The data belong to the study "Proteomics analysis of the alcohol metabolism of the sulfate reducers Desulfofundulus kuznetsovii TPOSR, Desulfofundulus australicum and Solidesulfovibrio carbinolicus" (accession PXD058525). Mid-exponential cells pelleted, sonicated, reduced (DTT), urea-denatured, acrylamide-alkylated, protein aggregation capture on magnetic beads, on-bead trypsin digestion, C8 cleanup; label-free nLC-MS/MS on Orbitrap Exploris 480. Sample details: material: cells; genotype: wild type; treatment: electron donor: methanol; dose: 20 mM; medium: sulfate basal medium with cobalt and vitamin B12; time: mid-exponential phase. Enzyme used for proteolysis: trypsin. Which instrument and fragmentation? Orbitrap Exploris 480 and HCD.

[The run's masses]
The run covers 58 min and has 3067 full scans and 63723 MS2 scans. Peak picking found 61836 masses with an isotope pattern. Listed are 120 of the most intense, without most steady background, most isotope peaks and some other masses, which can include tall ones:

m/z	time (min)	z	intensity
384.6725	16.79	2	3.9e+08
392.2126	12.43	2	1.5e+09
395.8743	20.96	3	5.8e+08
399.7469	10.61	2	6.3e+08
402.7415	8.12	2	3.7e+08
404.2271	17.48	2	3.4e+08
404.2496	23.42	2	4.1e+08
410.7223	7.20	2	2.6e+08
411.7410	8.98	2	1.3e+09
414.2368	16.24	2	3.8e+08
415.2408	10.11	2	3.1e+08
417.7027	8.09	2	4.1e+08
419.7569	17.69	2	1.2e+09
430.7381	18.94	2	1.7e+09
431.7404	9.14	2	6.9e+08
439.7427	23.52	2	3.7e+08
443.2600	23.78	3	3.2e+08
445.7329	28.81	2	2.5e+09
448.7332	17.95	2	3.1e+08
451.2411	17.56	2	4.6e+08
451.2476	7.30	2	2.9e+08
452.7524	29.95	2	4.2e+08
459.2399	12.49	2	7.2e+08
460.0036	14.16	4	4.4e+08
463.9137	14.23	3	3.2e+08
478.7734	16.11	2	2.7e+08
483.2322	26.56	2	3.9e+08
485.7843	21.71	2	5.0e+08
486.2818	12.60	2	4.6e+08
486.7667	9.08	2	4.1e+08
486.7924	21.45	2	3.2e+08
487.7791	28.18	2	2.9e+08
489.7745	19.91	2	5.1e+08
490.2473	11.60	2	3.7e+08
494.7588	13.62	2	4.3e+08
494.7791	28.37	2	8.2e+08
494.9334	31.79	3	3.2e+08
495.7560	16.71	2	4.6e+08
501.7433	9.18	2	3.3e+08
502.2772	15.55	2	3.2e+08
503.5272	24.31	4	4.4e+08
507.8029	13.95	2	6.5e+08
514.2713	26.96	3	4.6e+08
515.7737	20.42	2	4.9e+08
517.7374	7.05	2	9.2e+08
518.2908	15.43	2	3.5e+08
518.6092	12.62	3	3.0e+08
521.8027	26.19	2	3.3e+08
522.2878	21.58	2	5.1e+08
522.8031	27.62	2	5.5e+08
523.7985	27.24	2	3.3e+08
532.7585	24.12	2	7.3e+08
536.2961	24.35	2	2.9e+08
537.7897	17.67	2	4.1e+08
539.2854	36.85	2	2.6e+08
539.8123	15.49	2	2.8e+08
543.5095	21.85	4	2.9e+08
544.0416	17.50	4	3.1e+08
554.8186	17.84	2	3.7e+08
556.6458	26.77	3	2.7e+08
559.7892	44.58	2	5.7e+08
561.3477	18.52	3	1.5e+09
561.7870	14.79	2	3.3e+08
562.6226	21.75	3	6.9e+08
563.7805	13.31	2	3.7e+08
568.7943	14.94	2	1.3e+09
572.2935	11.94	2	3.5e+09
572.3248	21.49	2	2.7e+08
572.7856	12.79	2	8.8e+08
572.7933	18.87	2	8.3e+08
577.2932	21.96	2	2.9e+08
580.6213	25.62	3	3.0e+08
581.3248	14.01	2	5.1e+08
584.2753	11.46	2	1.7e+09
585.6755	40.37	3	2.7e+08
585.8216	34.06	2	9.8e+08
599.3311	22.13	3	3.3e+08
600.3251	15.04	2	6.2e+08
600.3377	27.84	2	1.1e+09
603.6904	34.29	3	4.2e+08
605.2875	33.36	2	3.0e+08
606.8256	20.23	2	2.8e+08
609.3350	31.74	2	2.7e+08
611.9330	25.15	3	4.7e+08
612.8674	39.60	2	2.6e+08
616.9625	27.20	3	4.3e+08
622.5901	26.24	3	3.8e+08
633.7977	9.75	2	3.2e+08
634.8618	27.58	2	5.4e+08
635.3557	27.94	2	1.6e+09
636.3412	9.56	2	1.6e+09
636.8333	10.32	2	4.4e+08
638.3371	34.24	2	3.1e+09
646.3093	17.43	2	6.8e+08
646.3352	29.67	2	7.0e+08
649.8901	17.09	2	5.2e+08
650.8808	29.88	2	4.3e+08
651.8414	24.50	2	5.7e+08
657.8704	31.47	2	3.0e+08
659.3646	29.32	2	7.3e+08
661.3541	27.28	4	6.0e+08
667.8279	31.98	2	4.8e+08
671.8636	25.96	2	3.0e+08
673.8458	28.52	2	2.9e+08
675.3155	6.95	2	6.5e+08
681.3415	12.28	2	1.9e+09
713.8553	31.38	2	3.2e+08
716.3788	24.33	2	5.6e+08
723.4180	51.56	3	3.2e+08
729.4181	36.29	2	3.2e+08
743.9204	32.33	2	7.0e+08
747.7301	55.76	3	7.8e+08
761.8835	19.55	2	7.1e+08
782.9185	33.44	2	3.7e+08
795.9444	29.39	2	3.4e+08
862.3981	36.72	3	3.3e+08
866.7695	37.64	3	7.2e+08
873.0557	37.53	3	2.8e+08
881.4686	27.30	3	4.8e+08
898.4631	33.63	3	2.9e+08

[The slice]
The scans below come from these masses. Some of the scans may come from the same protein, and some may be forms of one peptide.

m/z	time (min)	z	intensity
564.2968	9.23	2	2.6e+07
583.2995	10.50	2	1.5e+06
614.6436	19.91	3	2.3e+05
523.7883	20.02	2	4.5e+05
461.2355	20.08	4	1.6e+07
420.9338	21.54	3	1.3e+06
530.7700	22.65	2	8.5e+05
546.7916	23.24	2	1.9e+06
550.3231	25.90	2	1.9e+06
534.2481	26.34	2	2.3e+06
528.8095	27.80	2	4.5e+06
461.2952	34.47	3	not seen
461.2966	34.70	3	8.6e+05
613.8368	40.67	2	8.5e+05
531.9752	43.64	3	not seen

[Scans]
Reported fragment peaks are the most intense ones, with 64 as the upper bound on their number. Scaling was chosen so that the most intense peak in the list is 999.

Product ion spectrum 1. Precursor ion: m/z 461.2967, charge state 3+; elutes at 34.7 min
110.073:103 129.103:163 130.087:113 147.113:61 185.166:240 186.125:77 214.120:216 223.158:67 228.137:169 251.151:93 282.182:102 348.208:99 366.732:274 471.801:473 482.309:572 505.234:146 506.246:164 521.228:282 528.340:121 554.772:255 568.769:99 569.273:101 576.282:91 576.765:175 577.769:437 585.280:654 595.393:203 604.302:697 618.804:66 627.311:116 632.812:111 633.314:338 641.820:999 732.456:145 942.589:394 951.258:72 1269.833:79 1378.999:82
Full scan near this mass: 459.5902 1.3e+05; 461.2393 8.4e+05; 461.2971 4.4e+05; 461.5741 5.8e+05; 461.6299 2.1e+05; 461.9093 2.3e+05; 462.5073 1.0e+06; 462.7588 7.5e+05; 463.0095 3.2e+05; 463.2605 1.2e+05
What each peak is:
482.309: y(4)
595.393: y(5)
732.456: y(6)
366.732: y(6)++
942.589: y(8)
471.801: y(8)++
528.340: y(9)++
228.137: b(2)
110.073: imm H
Matches:
#1 INVLPLHIPPLR, tentative
#2 LNVIPLHLPPLR, tentative

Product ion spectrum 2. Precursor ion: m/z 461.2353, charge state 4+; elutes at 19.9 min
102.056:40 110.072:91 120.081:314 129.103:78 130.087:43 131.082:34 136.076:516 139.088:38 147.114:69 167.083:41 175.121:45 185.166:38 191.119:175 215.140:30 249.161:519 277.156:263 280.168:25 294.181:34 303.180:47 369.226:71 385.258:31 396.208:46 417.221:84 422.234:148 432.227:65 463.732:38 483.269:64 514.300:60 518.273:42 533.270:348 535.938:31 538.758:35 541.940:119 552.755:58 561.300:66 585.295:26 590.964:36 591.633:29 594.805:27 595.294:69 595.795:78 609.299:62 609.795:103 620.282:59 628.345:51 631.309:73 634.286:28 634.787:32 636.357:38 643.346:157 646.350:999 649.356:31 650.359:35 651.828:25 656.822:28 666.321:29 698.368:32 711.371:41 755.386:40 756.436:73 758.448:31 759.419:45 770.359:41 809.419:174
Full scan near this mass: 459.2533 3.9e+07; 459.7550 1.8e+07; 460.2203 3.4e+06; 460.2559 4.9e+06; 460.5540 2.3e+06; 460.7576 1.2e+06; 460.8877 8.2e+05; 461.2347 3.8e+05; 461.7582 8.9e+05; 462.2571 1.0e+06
What each peak is:
147.114: y(1)
294.181: y(2)
518.273: y(4)
770.359: y(6)
463.732: y(8)++
541.940: y(14)+++
590.964: y(15)+++
129.103: y(1)-H2O
130.087: y(1)-NH3
277.156: y(2)-NH3
585.295: b(11)-H2O++
191.119: a(2)
102.056: imm E
110.072: imm H
120.081: imm F
Matches:
#1 AFFRPPAEGVDHSHFK, good

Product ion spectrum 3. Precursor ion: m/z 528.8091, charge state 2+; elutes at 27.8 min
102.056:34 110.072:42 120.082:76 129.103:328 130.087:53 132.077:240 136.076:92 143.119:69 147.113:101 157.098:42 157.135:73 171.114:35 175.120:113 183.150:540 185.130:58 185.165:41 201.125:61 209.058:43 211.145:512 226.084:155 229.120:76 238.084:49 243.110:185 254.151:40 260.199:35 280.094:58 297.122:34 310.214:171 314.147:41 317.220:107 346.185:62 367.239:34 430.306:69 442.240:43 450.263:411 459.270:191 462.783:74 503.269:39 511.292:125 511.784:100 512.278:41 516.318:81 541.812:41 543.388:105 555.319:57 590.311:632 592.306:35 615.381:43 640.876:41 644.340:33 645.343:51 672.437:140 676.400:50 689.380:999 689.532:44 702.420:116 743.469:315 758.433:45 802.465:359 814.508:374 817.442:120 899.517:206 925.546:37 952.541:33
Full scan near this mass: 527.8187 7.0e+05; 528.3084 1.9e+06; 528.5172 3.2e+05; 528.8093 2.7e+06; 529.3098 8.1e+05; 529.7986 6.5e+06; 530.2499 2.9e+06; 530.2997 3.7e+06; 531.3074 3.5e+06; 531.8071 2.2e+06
What each peak is:
147.113: y(1)
260.199: y(2)
317.220: y(3)
430.306: y(4)
543.388: y(5)
672.437: y(6)
743.469: y(7)
814.508: y(8)
243.110: b(2)
314.147: b(3)
129.103: y(1)-H2O
130.087: y(1)-NH3
925.546: y(9)-NH3
462.783: y(9)-H2O++
226.084: b(2)-NH3
297.122: b(3)-NH3
102.056: imm E
Matches:
#1 NQAAELLGIK, firm

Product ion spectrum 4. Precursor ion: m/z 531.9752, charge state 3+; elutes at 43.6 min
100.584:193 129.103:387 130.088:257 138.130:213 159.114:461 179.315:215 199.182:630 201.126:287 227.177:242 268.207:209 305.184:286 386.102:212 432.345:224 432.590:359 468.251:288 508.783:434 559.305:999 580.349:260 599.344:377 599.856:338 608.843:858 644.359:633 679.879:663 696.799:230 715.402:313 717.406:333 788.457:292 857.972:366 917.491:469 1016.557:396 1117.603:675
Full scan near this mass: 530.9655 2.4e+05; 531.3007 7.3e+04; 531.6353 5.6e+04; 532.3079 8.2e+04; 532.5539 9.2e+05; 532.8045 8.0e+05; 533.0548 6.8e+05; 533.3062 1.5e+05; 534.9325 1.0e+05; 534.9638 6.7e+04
What each peak is: none
Matches: no confident match
Seems to contain ions of: ILSVGEVAAAVTVEAHKFSAK/4 at m/z 532.55, with b(2) 227.177, y(3) 305.184, y(5) 580.349, b(6) 599.344, y(6) 717.406, y(9) 1016.557, y(10) 1117.603

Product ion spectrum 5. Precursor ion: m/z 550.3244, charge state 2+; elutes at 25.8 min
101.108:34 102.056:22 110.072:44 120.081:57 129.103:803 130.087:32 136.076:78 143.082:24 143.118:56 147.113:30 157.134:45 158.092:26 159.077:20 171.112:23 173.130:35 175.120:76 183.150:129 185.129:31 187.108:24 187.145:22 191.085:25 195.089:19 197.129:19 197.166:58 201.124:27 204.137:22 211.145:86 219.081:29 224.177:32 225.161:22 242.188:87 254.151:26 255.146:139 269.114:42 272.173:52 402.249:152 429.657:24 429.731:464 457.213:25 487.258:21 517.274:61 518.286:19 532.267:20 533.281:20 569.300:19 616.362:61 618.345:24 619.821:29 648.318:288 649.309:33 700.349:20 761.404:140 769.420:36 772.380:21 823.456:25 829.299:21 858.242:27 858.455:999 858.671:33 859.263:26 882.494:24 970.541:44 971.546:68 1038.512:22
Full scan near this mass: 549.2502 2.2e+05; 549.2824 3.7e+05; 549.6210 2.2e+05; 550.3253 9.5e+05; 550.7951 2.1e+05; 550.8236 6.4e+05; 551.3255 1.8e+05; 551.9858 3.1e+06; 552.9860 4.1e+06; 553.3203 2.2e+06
What each peak is:
175.120: y(1)
402.249: y(4)
517.274: y(5)
648.318: y(6)
761.404: y(7)
858.455: y(8)
429.731: y(8)++
971.546: y(9)
242.188: b(2)
158.092: y(1)-NH3
224.177: b(2)-H2O
225.161: b(2)-NH3
101.108: a(1)
183.150: int(IP-CO)
211.145: int(IP)
457.213: int(PLMD)
Matches:
#1 KIPLMDGIGR, firm

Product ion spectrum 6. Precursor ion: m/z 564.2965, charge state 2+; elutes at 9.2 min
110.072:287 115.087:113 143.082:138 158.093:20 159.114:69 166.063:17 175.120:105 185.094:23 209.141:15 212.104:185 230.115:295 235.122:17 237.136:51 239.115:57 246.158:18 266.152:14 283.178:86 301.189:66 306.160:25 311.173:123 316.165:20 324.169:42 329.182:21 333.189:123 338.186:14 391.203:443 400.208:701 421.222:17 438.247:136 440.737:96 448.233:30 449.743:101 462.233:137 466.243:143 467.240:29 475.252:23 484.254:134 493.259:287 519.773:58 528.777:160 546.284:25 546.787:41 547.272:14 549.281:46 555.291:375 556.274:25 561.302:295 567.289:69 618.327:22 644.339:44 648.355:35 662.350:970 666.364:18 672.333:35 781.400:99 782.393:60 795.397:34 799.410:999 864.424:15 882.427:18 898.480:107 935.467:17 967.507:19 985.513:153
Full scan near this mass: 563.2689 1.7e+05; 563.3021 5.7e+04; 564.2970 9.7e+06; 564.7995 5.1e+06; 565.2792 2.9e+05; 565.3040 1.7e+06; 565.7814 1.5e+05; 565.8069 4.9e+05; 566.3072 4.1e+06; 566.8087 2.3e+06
What each peak is:
175.120: y(1)
246.158: y(2)
333.189: y(3)
462.233: y(4)
561.302: y(5)
662.350: y(6)
799.410: y(7)
400.208: y(7)++
898.480: y(8)
449.743: y(8)++
985.513: y(9)
493.259: y(9)++
528.777: y(10)++
143.082: b(2)
230.115: b(3)
329.182: b(4)
466.243: b(5)
567.289: b(6)
666.364: b(7)
795.397: b(8)
882.427: b(9)
158.093: y(1)-NH3
316.165: y(3)-NH3
644.339: y(6)-H2O
781.400: y(7)-H2O
391.203: y(7)-H2O++
440.737: y(8)-H2O++
967.507: y(9)-H2O
484.254: y(9)-H2O++
519.773: y(10)-H2O++
212.104: b(3)-H2O
311.173: b(4)-H2O
448.233: b(5)-H2O
549.281: b(6)-H2O
648.355: b(7)-H2O
864.424: b(9)-H2O
935.467: b(10)-H2O
115.087: a(2)
301.189: a(4)
438.247: a(5)
555.291: precursor-H2O++
209.141: int(VH-CO)
237.136: int(VH)
239.115: int(HT)
306.160: int(SVH-H2O)
324.169: int(SVH)
338.186: int(VHT)
110.072: imm H
Matches:
#1 AASVHTVESAR, firm

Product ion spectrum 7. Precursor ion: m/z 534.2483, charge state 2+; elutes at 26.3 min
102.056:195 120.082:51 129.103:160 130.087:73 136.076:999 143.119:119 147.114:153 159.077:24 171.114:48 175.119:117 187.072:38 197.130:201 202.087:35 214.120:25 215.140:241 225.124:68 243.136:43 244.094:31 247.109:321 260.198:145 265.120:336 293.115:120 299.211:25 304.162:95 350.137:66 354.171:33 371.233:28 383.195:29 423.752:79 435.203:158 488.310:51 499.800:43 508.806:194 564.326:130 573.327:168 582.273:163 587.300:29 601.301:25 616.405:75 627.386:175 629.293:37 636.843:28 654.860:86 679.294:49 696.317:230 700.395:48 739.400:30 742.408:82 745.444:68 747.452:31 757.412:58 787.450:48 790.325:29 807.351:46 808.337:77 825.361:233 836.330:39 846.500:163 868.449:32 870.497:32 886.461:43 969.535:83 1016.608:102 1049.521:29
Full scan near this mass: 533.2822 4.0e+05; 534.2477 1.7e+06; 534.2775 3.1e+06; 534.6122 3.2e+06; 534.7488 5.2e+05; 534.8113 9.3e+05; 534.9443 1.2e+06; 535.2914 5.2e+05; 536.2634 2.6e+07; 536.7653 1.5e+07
What each peak is:
175.119: y(1)
304.162: y(2)
435.203: y(3)
582.273: y(4)
696.317: y(5)
825.361: y(6)
243.136: b(2)
679.294: y(5)-NH3
807.351: y(6)-H2O
808.337: y(6)-NH3
225.124: b(2)-H2O
354.171: b(3)-H2O
102.056: a(1)
215.140: a(2)
120.082: imm F
Matches:
#1 ELENFMER, firm
Probably mixed in: EYYEGLTEKVEIK/3 at m/z 534.28, with y(1) 147.114, y(2) 260.198, b(2) 293.115, y(4) 488.310, y(5) 616.405, y(6) 745.444, y(7) 846.500, y(9) 1016.608

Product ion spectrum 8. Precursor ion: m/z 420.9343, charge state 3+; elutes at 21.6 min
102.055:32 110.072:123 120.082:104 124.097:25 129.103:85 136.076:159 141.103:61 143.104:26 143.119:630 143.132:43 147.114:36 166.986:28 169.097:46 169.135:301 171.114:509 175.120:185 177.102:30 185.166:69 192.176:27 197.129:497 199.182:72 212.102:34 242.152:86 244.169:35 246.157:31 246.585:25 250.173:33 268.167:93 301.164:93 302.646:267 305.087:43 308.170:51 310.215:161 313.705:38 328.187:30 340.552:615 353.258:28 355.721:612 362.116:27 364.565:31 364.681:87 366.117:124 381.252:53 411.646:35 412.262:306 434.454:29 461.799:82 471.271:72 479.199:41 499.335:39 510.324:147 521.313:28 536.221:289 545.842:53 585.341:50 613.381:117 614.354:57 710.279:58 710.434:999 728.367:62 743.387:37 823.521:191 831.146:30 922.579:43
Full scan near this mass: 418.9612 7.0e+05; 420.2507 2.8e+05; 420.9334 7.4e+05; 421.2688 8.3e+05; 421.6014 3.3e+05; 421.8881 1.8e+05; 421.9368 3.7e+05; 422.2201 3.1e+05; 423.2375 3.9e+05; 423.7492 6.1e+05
What each peak is:
175.120: y(1)
499.335: y(4)
250.173: y(4)++
613.381: y(6)
710.434: y(7)
355.721: y(7)++
823.521: y(8)
412.262: y(8)++
922.579: y(9)
461.799: y(9)++
510.324: y(10)++
340.552: y(10)+++
545.842: y(11)++
171.114: b(2)
242.152: b(3)
143.119: a(2)
141.103: int(AP-CO)
169.097: int(AP)
169.135: int(PV-CO)
197.129: int(PV)
212.102: int(PGG)
268.167: int(APV)
310.215: int(PVL)
381.252: int(LAPV)
521.313: int(PVLPGG)
Matches:
#1 GLAPVLPGGPVKR, firm

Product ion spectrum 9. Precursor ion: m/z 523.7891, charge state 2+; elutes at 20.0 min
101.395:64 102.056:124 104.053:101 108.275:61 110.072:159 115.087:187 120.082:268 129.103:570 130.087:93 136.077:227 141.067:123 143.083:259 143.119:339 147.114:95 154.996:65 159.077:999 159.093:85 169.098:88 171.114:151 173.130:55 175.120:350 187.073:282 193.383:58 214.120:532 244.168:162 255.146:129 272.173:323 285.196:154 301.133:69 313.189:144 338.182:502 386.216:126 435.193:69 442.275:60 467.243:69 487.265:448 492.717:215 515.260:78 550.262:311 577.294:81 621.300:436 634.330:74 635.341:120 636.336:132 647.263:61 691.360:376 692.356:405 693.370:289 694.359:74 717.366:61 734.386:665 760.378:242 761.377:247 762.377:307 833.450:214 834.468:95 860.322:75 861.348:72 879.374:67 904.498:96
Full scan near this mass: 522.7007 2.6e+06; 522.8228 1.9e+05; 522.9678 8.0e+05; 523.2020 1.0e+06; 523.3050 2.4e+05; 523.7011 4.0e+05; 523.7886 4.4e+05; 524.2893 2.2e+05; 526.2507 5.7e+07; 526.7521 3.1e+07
What each peak is:
175.120: y(1)
338.182: y(2)
550.262: y(4)
621.300: y(5)
734.386: y(6)
833.450: y(7)
904.498: y(8)
143.083: b(2)
214.120: b(3)
313.189: b(4)
435.193: y(3)-H2O
717.366: y(6)-NH3
115.087: a(2)
285.196: a(4)
136.077: imm Y
Matches:
#1 AAAVLAPDYR, firm

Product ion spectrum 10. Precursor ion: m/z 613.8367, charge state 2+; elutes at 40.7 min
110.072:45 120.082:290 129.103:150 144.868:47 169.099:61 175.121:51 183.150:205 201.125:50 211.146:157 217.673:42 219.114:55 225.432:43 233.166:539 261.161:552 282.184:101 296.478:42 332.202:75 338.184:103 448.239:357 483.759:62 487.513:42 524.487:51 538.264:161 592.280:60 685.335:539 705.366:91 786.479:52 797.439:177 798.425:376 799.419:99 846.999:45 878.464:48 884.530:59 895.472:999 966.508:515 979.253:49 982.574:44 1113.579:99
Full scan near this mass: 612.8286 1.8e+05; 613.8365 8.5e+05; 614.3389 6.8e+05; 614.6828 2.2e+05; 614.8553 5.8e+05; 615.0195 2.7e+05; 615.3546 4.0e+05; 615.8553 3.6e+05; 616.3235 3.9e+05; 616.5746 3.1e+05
What each peak is:
175.121: y(1)
338.184: y(2)
538.264: y(4)
685.335: y(5)
798.425: y(6)
895.472: y(7)
448.239: y(7)++
966.508: y(8)
483.759: y(8)++
1113.579: y(9)
261.161: b(2)
332.202: b(3)
233.166: a(2)
169.099: int(AP)
183.150: int(PL-CO)
211.146: int(PL)
219.114: int(FA)
282.184: int(APL)
120.082: imm F
Matches:
#1 LFAPLFAEYR, firm

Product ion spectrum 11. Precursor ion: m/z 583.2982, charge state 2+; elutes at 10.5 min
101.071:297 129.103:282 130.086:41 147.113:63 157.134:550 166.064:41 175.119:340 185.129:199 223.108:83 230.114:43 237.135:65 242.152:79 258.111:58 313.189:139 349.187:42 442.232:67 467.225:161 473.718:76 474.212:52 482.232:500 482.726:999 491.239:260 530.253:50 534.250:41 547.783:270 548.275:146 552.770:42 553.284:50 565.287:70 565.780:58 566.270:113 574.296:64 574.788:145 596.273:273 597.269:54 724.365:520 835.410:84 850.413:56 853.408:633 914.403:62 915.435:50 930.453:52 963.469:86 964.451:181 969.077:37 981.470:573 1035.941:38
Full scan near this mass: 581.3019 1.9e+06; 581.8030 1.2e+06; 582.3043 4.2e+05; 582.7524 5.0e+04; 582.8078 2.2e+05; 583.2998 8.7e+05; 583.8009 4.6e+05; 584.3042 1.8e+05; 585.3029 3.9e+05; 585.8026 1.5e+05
What each peak is:
175.119: y(1)
467.225: y(3)
596.273: y(4)
724.365: y(5)
853.408: y(6)
981.470: y(7)
491.239: y(7)++
547.783: y(8)++
185.129: b(2)
313.189: b(3)
442.232: b(4)
964.451: y(7)-NH3
482.232: y(7)-H2O++
482.726: y(7)-NH3++
157.134: a(2)
574.296: precursor-H2O++
574.788: precursor-NH3++
230.114: int(QE-CO)
242.152: int(LQ)
258.111: int(QE)
101.071: imm Q
Matches:
#1 ALQEKEYER, firm

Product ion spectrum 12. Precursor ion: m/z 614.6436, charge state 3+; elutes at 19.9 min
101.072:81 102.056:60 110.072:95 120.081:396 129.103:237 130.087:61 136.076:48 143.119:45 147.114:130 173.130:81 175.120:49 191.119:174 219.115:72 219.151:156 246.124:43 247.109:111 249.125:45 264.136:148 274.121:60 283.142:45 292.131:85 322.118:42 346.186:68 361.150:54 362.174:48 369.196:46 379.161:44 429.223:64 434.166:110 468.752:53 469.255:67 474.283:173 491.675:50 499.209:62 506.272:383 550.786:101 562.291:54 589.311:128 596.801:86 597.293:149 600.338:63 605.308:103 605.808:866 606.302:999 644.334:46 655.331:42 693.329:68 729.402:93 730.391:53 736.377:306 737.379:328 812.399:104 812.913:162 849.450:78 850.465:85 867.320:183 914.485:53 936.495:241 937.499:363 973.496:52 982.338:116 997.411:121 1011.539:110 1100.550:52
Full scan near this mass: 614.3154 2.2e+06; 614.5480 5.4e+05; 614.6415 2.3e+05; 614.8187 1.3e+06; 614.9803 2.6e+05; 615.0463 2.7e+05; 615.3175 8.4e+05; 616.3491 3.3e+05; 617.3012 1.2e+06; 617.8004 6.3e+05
What each peak is:
147.114: y(1)
655.331: y(5)
812.399: y(14)++
219.115: b(2)
973.496: b(9)
129.103: y(1)-H2O
130.087: y(1)-NH3
191.119: a(2)
102.056: imm E
110.072: imm H
120.081: imm F
Matches:
#1 AFFRPPAEGVDHSHFK, good
Probably mixed in: QYSIFDKNGR/2 at m/z 614.31, with y(1) 175.120, b(2) 292.131, y(3) 346.186, b(3) 379.161, y(4) 474.283, y(5) 589.311, y(6) 736.377, y(8) 936.495

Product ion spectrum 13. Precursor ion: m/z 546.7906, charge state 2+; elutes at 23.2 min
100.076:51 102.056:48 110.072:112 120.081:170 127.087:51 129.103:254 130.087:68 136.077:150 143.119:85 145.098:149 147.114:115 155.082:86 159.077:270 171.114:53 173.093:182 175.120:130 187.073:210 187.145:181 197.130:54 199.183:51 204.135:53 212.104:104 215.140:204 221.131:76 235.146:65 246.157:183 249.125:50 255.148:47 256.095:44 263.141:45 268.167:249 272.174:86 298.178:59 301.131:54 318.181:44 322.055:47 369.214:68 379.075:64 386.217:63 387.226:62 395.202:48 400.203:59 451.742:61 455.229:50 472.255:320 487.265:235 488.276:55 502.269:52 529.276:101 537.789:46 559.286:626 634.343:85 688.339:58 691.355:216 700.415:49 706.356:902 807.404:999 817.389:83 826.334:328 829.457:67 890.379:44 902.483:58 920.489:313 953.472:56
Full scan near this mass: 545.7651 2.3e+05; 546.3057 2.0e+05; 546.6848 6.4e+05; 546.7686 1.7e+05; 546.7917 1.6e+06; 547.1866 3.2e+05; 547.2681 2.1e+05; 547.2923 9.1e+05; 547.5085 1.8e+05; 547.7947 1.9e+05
What each peak is:
175.120: y(1)
246.157: y(2)
472.255: y(4)
559.286: y(5)
706.356: y(6)
807.404: y(7)
920.489: y(8)
173.093: b(2)
387.226: b(4)
455.229: y(4)-NH3
688.339: y(6)-H2O
395.202: y(7)-H2O++
902.483: y(8)-H2O
451.742: y(8)-H2O++
502.269: y(9)-H2O++
155.082: b(2)-H2O
268.167: b(3)-H2O
369.214: b(4)-H2O
145.098: a(2)
537.789: precursor-H2O++
187.145: int(TL-CO)
197.130: int(TL-H2O)
215.140: int(TL)
221.131: int(TF-CO)
249.125: int(TF)
102.056: imm E
120.081: imm F
Matches:
#1 ATLTFSPEAR, firm

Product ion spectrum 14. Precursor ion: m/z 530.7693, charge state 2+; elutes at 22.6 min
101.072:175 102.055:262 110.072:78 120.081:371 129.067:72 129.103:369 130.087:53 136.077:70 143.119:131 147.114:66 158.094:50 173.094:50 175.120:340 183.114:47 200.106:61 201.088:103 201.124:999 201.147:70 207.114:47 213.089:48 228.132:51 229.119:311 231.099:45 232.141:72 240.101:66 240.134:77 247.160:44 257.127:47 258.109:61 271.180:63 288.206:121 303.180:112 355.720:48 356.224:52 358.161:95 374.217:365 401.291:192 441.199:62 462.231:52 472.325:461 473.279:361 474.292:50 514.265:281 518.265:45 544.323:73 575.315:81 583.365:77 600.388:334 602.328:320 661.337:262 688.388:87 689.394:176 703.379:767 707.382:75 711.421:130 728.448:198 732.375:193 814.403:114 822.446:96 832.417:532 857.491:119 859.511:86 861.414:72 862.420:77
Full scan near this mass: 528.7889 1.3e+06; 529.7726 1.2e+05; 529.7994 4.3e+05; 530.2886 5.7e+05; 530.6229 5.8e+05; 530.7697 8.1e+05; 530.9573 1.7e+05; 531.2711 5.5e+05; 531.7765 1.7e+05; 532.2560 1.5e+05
What each peak is:
175.120: y(1)
232.141: y(2)
303.180: y(3)
374.217: y(4)
473.279: y(5)
602.328: y(6)
703.379: y(7)
832.417: y(8)
229.119: b(2)
358.161: b(3)
158.094: y(1)-NH3
814.403: y(8)-H2O
441.199: b(4)-H2O
201.124: a(2)
101.072: int(AG-CO)
129.067: int(AG)
213.089: int(ET-H2O)
231.099: int(ET)
102.055: imm E
Matches:
#1 DLETEVAAGR, firm
Probably mixed in: KQGEAFAEQQALLR/3 at m/z 530.29, with y(2) 288.206, y(3) 401.291, y(4) 472.325, b(5) 514.265, y(5) 600.388, b(6) 661.337, y(6) 728.448, b(7) 732.375, y(7) 857.491, b(8) 861.414

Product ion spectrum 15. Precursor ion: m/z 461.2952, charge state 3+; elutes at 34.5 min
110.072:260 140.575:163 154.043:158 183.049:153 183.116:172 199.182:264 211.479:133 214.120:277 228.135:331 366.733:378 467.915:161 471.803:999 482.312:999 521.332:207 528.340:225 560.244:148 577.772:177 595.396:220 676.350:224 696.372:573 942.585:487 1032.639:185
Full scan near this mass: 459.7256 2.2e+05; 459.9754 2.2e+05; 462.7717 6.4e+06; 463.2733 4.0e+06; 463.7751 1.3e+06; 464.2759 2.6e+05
What each peak is:
482.312: y(4)
595.396: y(5)
366.733: y(6)++
942.585: y(8)
471.803: y(8)++
528.340: y(9)++
228.135: b(2)
214.120: int(NV)
110.072: imm H
Matches:
#1 INVLPLHIPPLR, tentative
#2 LNVIPLHLPPLR, tentative

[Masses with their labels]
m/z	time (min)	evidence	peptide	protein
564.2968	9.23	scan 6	AASVHTVESAR	Cation:proton antiporter (A0A4P6HLM9)
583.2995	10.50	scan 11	ALQEKEYER	Sigma-54-dependent Fis family transcriptional regulator (A0A4P6HJT7)
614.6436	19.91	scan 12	AFFRPPAEGVDHSHFK	Cation:proton antiporter (A0A4P6HLM9)
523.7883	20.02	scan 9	AAAVLAPDYR	Uncharacterized protein (A0A4P6HL94)
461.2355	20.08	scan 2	AFFRPPAEGVDHSHFK	Cation:proton antiporter (A0A4P6HLM9)
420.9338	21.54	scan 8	GLAPVLPGGPVKR	Uncharacterized protein (A0A4P6HL94)
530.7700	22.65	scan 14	DLETEVAAGR	Sigma-54-dependent Fis family transcriptional regulator (A0A4P6HJT7)
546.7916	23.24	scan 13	ATLTFSPEAR	Sigma-54-dependent Fis family transcriptional regulator (A0A4P6HJT7)
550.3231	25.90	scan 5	KIPLMDGIGR	Cation:proton antiporter (A0A4P6HLM9)
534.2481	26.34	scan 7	ELENFMER	Sigma-54-dependent Fis family transcriptional regulator (A0A4P6HJT7)
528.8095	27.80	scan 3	NQAAELLGIK	Sigma-54-dependent Fis family transcriptional regulator (A0A4P6HJT7)
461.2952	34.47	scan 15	INVLPLHIPPLR (I or L uncertain)	Sigma-54-dependent Fis family transcriptional regulator (A0A4P6HJT7)
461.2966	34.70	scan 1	INVLPLHIPPLR (I or L uncertain)	Sigma-54-dependent Fis family transcriptional regulator (A0A4P6HJT7)
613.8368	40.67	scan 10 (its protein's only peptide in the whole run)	LFAPLFAEYR	LysR family transcriptional regulator (A0A4P6HNW8) (rests on one peptide)
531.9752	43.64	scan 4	unknown	-

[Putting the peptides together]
- Scans 1, 3, 7, 11, 13, 14 and 15: 6 peptides of Sigma-54-dependent Fis family transcriptional regulator (C3Y92_06275, A0A4P6HJT7, Solidesulfovibrio carbinolicus). These scans cover residues 123-131, 151-160, 169-180, 204-213, 227-234 and 312-321 of its 337 residues.
- Scans 2, 5, 6 and 12: 3 peptides of Cation:proton antiporter (C3Y92_12770, A0A4P6HLM9, Solidesulfovibrio carbinolicus). These scans cover residues 2-12, 371-380 and 445-460 of its 497 residues.
- Scans 8 and 9: 2 peptides of Uncharacterized protein (C3Y92_08835, A0A4P6HL94, Solidesulfovibrio carbinolicus). These scans cover residues 60-69 and 206-218 of its 369 residues.